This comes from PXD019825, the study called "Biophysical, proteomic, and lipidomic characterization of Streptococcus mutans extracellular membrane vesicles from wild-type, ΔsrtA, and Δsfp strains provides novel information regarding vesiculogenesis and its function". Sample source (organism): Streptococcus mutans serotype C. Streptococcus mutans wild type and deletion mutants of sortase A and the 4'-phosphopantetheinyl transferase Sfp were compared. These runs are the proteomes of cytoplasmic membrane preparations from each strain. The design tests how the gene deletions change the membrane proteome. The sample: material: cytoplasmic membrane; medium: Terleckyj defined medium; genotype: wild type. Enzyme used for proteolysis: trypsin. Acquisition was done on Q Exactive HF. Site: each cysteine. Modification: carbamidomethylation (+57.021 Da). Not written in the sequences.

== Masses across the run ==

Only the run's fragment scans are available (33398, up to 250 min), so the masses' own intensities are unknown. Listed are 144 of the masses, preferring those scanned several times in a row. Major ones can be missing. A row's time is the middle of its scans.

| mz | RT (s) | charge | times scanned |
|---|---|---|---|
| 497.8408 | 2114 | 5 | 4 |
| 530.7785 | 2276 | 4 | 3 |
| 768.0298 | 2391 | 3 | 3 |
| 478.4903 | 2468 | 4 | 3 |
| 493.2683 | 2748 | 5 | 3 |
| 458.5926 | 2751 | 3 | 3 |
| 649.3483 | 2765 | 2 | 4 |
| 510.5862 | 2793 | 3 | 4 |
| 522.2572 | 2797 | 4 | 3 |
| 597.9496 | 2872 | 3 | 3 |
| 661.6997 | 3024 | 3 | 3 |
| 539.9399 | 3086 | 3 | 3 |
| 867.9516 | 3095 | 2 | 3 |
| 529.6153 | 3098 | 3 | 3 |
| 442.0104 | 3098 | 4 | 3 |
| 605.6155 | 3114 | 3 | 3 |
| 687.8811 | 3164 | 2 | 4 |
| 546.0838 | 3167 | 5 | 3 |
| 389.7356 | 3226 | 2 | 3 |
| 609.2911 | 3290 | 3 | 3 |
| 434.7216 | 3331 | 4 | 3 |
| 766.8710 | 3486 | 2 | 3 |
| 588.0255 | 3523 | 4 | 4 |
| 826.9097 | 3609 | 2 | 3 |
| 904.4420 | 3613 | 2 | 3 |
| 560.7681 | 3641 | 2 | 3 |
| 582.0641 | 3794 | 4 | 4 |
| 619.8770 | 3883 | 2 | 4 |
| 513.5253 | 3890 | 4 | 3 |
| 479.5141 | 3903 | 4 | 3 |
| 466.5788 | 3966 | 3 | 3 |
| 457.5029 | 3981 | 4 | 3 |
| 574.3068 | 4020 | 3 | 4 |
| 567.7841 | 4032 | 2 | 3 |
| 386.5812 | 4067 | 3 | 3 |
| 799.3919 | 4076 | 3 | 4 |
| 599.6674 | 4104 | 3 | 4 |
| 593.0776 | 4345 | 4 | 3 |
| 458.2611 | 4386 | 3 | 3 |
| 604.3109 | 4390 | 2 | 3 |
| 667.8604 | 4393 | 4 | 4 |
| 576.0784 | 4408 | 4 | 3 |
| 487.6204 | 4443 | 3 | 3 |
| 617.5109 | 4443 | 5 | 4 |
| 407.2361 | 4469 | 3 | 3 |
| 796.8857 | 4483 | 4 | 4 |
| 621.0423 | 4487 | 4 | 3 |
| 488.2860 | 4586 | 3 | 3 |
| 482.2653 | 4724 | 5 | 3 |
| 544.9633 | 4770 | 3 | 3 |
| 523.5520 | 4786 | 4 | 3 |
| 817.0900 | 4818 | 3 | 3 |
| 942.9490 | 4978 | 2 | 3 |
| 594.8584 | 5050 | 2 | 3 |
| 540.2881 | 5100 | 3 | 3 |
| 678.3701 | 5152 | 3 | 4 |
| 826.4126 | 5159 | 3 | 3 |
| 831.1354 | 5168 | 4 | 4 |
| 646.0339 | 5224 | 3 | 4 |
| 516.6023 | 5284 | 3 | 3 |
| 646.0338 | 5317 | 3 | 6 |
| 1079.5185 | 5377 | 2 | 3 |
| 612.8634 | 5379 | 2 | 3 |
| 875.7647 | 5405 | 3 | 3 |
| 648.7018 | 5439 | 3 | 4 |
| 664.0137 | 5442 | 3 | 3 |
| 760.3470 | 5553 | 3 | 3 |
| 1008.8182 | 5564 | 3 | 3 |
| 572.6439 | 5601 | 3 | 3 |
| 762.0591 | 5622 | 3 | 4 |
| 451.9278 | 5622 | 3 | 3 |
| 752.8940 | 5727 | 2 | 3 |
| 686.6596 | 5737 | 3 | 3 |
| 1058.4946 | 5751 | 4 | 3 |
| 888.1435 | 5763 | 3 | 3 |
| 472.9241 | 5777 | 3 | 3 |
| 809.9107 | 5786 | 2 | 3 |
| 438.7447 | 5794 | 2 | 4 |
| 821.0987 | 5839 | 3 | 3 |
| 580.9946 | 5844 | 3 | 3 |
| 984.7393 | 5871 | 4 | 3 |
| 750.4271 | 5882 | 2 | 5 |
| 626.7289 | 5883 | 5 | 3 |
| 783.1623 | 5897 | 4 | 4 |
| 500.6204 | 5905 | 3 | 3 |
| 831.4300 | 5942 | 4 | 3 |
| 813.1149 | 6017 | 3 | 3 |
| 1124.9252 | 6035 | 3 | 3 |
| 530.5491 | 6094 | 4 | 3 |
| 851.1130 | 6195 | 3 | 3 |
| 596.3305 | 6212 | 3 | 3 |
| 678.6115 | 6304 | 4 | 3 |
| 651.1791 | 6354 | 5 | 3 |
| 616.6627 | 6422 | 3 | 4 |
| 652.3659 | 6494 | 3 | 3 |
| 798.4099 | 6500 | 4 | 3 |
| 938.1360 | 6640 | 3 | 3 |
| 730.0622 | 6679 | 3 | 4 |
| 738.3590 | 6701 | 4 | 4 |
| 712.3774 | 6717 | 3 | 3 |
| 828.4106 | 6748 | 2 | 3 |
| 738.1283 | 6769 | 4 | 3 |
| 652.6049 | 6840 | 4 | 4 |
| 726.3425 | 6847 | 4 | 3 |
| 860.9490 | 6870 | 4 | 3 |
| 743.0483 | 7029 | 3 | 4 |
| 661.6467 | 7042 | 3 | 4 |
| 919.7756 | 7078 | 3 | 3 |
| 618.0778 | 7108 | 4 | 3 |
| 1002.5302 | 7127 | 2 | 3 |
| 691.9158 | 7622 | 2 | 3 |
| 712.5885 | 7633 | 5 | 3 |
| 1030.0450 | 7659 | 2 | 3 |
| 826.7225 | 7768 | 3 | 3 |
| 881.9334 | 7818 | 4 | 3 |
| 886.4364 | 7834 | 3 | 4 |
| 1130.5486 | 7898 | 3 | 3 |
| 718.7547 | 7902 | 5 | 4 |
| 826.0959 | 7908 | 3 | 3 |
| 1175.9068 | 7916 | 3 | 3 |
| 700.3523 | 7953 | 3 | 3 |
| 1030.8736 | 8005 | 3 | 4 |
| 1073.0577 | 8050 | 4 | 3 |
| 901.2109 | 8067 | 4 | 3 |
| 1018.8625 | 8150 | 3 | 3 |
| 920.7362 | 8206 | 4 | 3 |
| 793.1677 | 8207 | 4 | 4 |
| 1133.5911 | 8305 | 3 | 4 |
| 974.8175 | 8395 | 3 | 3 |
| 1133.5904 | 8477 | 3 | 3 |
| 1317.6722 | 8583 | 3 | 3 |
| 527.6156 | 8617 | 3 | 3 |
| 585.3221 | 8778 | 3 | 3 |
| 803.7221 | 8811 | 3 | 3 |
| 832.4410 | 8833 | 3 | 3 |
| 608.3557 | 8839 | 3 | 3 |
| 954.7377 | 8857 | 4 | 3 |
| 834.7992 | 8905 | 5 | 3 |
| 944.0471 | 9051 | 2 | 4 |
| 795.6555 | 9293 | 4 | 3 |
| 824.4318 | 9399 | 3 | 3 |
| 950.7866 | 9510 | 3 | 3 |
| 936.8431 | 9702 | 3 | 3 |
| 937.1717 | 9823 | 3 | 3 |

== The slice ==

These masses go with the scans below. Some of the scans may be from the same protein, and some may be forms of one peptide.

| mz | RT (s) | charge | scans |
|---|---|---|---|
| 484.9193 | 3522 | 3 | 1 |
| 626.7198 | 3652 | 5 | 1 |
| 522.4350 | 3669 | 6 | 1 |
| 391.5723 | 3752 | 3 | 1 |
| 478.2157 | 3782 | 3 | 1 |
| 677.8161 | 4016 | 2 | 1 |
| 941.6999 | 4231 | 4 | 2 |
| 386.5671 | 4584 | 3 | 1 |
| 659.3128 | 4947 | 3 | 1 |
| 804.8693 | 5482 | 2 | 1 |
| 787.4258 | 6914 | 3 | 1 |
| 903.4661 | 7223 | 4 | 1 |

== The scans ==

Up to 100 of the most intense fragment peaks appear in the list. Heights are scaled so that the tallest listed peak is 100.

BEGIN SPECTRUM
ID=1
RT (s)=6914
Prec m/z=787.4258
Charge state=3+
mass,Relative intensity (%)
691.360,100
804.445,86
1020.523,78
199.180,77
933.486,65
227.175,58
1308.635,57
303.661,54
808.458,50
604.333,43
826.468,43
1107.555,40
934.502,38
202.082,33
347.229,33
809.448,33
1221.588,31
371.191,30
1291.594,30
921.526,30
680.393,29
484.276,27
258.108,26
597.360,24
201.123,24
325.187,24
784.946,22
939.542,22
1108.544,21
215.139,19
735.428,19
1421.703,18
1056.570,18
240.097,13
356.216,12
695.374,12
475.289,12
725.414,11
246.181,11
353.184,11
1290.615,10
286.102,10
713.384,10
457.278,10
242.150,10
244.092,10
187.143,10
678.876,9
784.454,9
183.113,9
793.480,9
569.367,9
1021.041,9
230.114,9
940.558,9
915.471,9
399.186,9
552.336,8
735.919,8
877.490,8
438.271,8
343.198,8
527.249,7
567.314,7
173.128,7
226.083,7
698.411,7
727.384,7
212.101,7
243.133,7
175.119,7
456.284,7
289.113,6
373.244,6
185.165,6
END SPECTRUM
Ion assignments:
y2 +VK: 246.18
y3 +T: 347.23
y4 +Q: 475.29
y5 +E: 604.33
y6 +S: 691.36
y7 +L: 804.45
y8 +E: 933.49
y9 +S: 1020.52
y10 +S: 1107.56
y11 +N: 1221.59
y12 +S: 1308.64
y13 +I: 1421.70
b2 +LL: 227.18
b3 +E: 356.22
b4 +Q: 484.28
b5 +L: 597.36
b6 +Q: 725.41
b7 +T: 826.47
b8 +I: 939.54
y4-H2O: 457.28
y8-H2O: 915.47
y12-H2O: 1290.62
y12-NH3: 1291.59
b7-H2O: 808.46
b7-NH3: 809.45
b8-H2O: 921.53
a2: 199.18
a4: 456.28
a5: 569.37
internal IS-CO: 173.13
internal IS-H2O: 183.11
internal TI-CO: 187.14
internal IS: 201.12
internal SN: 202.08
internal QT-H2O: 212.10
internal TI: 215.14
internal QT: 230.11
internal EQ-H2O: 240.10
internal QL: 242.15
internal LE: 243.13
internal EQ: 258.11
internal SNS: 289.11
internal LQT-H2O: 325.19
internal LQT: 343.20
internal LEQ-H2O: 353.18
internal LEQ: 371.19
Ranking:
1) LLEQLQTIISNSSELSEQTVK (0.99)

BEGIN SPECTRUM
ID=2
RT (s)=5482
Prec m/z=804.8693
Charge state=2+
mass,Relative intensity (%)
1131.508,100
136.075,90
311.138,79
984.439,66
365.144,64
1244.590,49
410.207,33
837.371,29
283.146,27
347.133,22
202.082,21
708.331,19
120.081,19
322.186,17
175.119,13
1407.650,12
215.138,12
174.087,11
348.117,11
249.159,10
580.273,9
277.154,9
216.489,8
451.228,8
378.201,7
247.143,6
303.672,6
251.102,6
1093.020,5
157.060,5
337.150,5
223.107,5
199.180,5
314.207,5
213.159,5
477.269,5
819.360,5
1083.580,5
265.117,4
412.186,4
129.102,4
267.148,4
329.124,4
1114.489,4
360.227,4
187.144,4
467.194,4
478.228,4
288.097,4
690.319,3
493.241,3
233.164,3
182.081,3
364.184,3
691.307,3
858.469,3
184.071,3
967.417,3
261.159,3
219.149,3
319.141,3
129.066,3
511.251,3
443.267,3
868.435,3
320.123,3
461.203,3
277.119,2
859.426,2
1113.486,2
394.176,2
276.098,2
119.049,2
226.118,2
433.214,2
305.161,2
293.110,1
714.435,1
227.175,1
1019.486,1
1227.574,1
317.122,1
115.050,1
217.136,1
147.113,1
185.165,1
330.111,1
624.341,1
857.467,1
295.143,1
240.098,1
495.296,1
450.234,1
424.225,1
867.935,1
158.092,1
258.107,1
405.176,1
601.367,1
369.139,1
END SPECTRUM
Ion assignments:
y1 +R: 175.12
y2 +F: 322.19
y3 +E: 451.23
y4 +E: 580.27
y5 +Q: 708.33
y6 +E: 837.37
y7 +F: 984.44
y8 +F: 1131.51
y9 +L: 1244.59
y10 +Y: 1407.65
b2 +NS: 202.08
b3 +Y: 365.14
b4 +L: 478.23
y1-NH3: 158.09
y2-NH3: 305.16
y3-H2O: 433.21
y5-H2O: 690.32
y5-NH3: 691.31
y6-H2O: 819.36
y7-NH3: 967.42
y8-NH3: 1114.49
y9-NH3: 1227.57
b2-H2O: 184.07
b3-H2O: 347.13
b3-NH3: 348.12
b4-NH3: 461.20
a2: 174.09
a3: 337.15
a4: 450.23
internal SY-CO: 223.11
internal LF-CO: 233.16
internal EQ-H2O: 240.10
internal YL-CO: 249.16
internal SY: 251.10
internal EQ: 258.11
internal LF: 261.16
internal FF-CO: 267.15
internal FE: 277.12
internal YL: 277.15
internal FF: 295.14
internal SYL: 364.18
internal FEQ: 405.18
internal YLF: 424.23
internal SYLF: 511.25
F immonium: 120.08
Y immonium: 136.08
Ranking:
1) NSYLFFEQEEFR (0.99)

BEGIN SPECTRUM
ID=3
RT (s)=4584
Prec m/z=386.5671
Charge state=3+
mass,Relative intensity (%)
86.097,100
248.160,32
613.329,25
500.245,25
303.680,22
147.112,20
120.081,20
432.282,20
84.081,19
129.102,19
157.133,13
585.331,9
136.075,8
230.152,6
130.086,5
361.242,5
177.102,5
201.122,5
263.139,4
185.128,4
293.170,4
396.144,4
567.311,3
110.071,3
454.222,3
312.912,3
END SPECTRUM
Ion assignments:
y1 +K: 147.11
y2 +T: 248.16
y3 +I: 361.24
y4 +A: 432.28
b4: 500.25
b5 +L: 613.33
y1-H2O: 129.10
y1-NH3: 130.09
y2-H2O: 230.15
a2: 201.12
a5: 585.33
internal IA-CO: 157.13
internal IA: 185.13
K-NH3 immonium: 84.08
L/I immonium: 86.10
Ranking:
1) DIRDLIAITK (0.99)

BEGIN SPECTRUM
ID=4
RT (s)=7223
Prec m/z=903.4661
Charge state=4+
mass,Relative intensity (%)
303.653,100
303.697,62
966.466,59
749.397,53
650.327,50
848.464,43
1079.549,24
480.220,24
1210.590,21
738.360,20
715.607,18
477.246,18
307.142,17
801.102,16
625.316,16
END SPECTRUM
Ion assignments:
y2 +CK: 307.14
y4 +GL: 477.25
y6 +NF: 738.36
y8 +DL: 966.47
y9 +L: 1079.55
y10 +M: 1210.59
b5: 480.22
b7 +IG: 650.33
b8 +V: 749.40
b9 +V: 848.46
Ranking:
1) HGVADIGVVGKDVLIEHPTGYLEMLDLNFGLCK selected as M+1 (0.90)

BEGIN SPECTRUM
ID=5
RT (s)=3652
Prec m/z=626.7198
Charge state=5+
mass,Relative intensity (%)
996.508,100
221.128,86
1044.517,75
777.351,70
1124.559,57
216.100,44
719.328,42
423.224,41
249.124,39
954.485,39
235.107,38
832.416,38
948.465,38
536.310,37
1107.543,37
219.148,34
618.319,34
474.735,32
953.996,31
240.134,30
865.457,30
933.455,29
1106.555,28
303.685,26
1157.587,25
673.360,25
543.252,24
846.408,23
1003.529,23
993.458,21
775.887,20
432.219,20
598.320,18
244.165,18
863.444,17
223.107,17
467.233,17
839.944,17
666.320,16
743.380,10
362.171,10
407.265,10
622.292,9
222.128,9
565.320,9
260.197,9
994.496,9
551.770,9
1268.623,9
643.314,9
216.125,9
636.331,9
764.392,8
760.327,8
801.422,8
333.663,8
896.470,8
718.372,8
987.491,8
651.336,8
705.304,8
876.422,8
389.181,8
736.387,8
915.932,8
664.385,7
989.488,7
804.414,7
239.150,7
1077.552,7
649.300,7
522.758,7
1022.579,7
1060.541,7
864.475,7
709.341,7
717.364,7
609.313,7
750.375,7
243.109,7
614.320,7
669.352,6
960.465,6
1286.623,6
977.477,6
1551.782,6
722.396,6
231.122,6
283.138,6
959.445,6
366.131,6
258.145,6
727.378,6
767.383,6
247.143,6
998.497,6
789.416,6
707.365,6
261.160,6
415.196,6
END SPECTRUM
Ion assignments:
y3 +FEK: 423.22
y4 +I: 536.31
y5 +H: 673.36
y6 +Q: 801.42
y8 +GE: 987.49
y9 +G: 1044.52
y9++: 522.76
y10 +I: 1157.59
y12++ +QQ: 707.37
y13++ +H: 775.89
y14++ +K: 839.94
y15++ +I: 896.47
y16++ +D: 954.00
y16+++: 636.33
y17++ +V: 1003.53
y17+++: 669.35
y18+++ +F: 718.37
y26^5: 609.31
b2 +SF: 235.11
b6: 649.30
b7 +Q: 777.35
b7++: 389.18
b8 +V: 876.42
b9 +T: 977.48
b10 +F: 1124.56
y2-H2O: 258.15
y11-NH3: 1268.62
y13-NH3++: 767.38
b7-NH3: 760.33
b9-H2O: 959.45
b13-H2O++: 717.36
internal FVD: 362.17
internal GDKN: 415.20
Ranking:
1) SFGDKNQVTFVDIKHQQIGGEQHIFEK (0.99)

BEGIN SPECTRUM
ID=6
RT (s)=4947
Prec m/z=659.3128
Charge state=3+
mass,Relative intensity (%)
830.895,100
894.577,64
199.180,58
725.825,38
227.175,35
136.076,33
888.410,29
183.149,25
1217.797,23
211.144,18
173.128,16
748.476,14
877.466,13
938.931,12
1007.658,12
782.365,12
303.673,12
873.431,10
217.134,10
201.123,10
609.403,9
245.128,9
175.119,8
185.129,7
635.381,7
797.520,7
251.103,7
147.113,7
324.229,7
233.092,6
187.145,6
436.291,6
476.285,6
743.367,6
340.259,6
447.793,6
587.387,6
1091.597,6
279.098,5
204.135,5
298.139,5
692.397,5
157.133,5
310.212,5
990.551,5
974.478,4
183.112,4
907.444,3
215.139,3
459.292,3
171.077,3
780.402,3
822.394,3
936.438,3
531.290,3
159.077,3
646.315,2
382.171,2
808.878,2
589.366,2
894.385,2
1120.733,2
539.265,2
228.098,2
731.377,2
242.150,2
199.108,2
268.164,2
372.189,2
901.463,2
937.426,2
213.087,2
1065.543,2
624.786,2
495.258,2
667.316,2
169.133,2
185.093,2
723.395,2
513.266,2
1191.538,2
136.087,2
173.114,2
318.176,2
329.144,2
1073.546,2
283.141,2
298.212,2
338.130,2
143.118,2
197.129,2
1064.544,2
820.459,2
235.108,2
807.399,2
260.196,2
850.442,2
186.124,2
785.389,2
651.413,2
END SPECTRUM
Ion assignments: none made
Ranking: unassigned
A peptide near this m/z would explain some peaks: LILATGSTPILPPIKGAAIK [z=3] - y1 147.11, b2 227.18, y2 260.20, b3 340.26, y5 459.29, y6 587.39, y8 797.52, y9 894.58, y10 1007.66, y12 1217.80

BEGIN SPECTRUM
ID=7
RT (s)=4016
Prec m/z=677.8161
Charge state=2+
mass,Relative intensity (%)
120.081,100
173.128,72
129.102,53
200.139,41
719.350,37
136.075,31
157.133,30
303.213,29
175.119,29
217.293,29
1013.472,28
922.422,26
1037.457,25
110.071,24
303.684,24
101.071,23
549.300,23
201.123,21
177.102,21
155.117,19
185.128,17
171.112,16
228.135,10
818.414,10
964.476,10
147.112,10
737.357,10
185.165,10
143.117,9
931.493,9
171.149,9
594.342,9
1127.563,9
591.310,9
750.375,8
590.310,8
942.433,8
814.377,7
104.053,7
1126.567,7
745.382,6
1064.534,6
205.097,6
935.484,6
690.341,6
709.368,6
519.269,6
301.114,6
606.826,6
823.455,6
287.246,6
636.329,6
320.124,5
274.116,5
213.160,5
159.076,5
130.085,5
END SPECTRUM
Ion assignments:
y1 +K: 147.11
y5: 549.30
y6 +S: 636.33
y7 +N: 750.38
y9 +GD: 922.42
y10 +D: 1037.46
b2 +LG: 171.11
y1-H2O: 129.10
y1-NH3: 130.09
y2-H2O: 200.14
y2-NH3: 201.12
a2: 143.12
internal GFD: 320.12
F immonium: 120.08
Ranking:
1) LGFDGDNSPFSAK (0.99)
Probably mixed in: ALGLKGKDDAELVEALCAR [z=3] - y1 175.12, b2 185.13, y4 519.27, y5 590.31, y6 719.35, y7 818.41, y8 931.49

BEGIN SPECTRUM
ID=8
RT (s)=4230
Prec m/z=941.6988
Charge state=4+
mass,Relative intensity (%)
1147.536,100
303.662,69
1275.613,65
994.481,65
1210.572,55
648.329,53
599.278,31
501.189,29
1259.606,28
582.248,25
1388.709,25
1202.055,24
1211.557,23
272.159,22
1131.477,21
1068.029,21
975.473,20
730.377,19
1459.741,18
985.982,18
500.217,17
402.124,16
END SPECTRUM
Ion assignments:
y6: 648.33
y9 +NNV: 975.47
y11 +GD: 1147.54
y12 +K: 1275.61
y13 +I: 1388.71
y14 +A: 1459.74
y20++: 994.48
y21++ +F: 1068.03
y24++ +GNN: 1210.57
b8: 730.38
b12: 1131.48
y20-NH3++: 985.98
y24-NH3++: 1202.06
b6-H2O: 500.22
b6-NH3: 501.19
b7-H2O: 599.28
internal ATV: 272.16
internal GDDN: 402.12
Ranking:
1) GSSNATVLGDDNVIGNNFGSGNNVAIKGDNNVNSNSVK selected as M+1 (0.30)
2) GSSNATVLGDDN(deam)VIGNNFGSGNNVAIKGDNNVNSNSVK (0.30)
3) GSSN(deam)ATVLGDDNVIGNNFGSGNNVAIKGDNNVNSNSVK (0.15)
4) GSSNATVLGDDNVIGNN(deam)FGSGNNVAIKGDNNVNSNSVK (0.05)
Either deamidation, or the instrument picked a heavier isotope.

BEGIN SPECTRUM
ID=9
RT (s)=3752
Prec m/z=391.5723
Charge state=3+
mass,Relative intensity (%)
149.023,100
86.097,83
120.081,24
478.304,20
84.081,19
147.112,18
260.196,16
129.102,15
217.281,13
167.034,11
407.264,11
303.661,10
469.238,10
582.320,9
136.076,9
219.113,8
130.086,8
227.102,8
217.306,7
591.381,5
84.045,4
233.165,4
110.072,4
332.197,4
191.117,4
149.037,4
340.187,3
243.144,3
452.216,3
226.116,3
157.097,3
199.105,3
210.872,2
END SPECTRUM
Ion assignments:
y1 +K: 147.11
y2 +I: 260.20
y3 +F: 407.26
y4 +A: 478.30
y5 +L: 591.38
b2 +NK: 243.14
b4 +PE: 469.24
b5 +L: 582.32
y1-H2O: 129.10
y1-NH3: 130.09
b2-NH3: 226.12
b4-NH3: 452.22
internal AF-CO: 191.12
internal PE-CO: 199.11
internal AF: 219.11
internal PE: 227.10
internal LAF: 332.20
internal PEL: 340.19
E-H2O immonium: 84.05
K-NH3 immonium: 84.08
L/I immonium: 86.10
F immonium: 120.08
Ranking:
1) NKPELLAFIK (0.99)

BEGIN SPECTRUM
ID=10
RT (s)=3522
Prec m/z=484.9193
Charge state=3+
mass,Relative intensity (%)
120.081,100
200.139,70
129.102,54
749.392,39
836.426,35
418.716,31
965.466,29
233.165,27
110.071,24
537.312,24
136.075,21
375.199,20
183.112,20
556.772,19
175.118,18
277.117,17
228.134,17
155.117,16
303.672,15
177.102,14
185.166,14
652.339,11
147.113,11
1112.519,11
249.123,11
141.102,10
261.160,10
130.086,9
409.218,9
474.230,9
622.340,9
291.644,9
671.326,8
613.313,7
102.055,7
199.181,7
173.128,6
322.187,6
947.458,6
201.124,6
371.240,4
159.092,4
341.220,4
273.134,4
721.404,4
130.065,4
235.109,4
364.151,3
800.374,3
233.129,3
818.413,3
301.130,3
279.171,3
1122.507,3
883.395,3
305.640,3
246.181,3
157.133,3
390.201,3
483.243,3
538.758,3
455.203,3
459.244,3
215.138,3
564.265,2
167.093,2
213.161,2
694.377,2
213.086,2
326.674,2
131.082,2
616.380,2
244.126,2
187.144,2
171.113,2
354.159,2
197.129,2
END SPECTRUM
Ion assignments:
y1 +R: 175.12
y2 +F: 322.19
y3 +S: 409.22
y4 +K: 537.31
y5 +D: 652.34
y5++: 326.67
y6 +P: 749.39
y6++: 375.20
y7 +S: 836.43
y7++: 418.72
y8 +E: 965.47
y8++: 483.24
y9++ +F: 556.77
y10++ +I: 613.31
b2 +NL: 228.13
b3 +I: 341.22
y7-H2O: 818.41
y8-H2O: 947.46
y8-H2O++: 474.23
a2: 200.14
internal PD: 213.09
internal IF-CO: 233.17
internal SF: 235.11
internal FE-CO: 249.12
internal IF: 261.16
internal FE: 277.12
internal FES: 364.15
internal IFE: 390.20
E immonium: 102.06
F immonium: 120.08
Ranking:
1) NLIFESPDKSFR (0.99)

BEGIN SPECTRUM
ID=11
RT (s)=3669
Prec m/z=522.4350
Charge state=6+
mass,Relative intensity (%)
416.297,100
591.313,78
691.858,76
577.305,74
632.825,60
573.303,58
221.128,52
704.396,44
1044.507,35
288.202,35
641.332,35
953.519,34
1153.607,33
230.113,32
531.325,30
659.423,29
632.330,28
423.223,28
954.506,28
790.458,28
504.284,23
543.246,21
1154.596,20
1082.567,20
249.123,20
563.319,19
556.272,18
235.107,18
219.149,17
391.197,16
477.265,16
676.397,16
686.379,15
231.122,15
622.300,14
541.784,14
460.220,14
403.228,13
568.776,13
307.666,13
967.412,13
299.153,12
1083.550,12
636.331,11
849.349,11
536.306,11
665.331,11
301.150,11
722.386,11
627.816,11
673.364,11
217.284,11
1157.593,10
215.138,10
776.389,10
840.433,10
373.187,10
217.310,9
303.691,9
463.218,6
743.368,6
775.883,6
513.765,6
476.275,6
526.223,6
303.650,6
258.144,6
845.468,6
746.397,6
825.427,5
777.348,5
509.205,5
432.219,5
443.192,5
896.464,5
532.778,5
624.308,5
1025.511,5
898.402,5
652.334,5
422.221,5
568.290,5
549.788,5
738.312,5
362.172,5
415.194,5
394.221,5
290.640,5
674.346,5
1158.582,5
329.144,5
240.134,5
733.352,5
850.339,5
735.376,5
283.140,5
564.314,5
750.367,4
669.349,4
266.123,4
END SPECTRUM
The same neutral mass as scan 5, at another charge and at about the same time. Shared peaks include that scan's y4, y5, y9, y10, y13++, y15++, y16+++ and y17+++.
Ion assignments:
y3 +FEK: 423.22
y4 +I: 536.31
y5 +H: 673.36
y9: 1044.51
y10 +I: 1157.59
y13++ +HQQ: 775.88
y15++ +IK: 896.46
y16+++ +D: 636.33
y17+++ +V: 669.35
b2 +SF: 235.11
b7: 777.35
y2-H2O: 258.14
y13++ M+1: 776.39
Ranking:
1) SFGDKNQVTFVDIKHQQIGGEQHIFEK (0.90)

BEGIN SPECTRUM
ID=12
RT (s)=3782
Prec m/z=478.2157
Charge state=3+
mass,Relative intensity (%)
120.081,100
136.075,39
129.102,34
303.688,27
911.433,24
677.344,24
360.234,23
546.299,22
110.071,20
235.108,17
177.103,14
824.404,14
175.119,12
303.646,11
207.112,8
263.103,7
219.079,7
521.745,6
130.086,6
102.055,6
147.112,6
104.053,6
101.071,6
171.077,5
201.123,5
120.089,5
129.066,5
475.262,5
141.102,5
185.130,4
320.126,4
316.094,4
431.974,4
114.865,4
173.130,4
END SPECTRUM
Ion assignments:
y1 +R: 175.12
y3 +KG: 360.23
y4 +D: 475.26
y5 +A: 546.30
y6 +M: 677.34
y7 +F: 824.40
y8 +S: 911.43
y9++ +M: 521.75
b2 +AG: 129.07
a2: 101.07
internal SF-CO: 207.11
internal MS: 219.08
internal SF: 235.11
internal FD: 263.10
internal GFD: 320.13
M immonium: 104.05
F immonium: 120.08
Ranking:
1) AGFDMSFMADKGR (0.99)

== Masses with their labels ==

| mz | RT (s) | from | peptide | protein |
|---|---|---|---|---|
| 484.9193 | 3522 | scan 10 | NLIFESPDKSFR | hisG |
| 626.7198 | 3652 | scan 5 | SFGDKNQVTFVDIKHQQIGGEQHIFEK | DUF3137 domain-containing protein (A0AAX1K1G5) |
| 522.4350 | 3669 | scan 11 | SFGDKNQVTFVDIKHQQIGGEQHIFEK | DUF3137 domain-containing protein (A0AAX1K1G5) |
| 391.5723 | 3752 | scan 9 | NKPELLAFIK | hisG |
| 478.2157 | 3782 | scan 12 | AGFDMSFMADKGR | hisG |
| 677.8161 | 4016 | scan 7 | LGFDGDNSPFSAK | ABC-F family ATP-binding cassette domain-containing protein (A0AAX1K5J2) |
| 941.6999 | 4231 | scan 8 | GSSNATVLGDDNVIGNNFGSGNNVAIKGDNNVNSNSVK selected as M+1 (uncertain) | DUF3137 domain-containing protein (A0AAX1K1G5) |
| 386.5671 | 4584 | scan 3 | DIRDLIAITK | uvrB |
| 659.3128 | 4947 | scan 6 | unassigned | - |
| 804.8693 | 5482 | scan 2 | NSYLFFEQEEFR | DUF3137 domain-containing protein (A0AAX1K1G5) |
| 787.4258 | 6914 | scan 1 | LLEQLQTIISNSSELSEQTVK | DUF3137 domain-containing protein (A0AAX1K1G5) |
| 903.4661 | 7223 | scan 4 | HGVADIGVVGKDVLIEHPTGYLEMLDLNFGLCK selected as M+1 | hisG |

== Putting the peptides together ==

- Scans 1, 2, 5, 8 and 11: 4 peptides of DUF3137 domain-containing protein (IGS65_007945, A0AAX1K1G5). These scans cover residues 114-125, 135-199 and 219-239 of its 291 residues.
- Scans 4, 9, 10 and 12: 4 peptides of ATP phosphoribosyltransferase (hisG, Q8DTQ6). These scans cover residues 25-49, 64-96 and 192-201 of its 215 residues.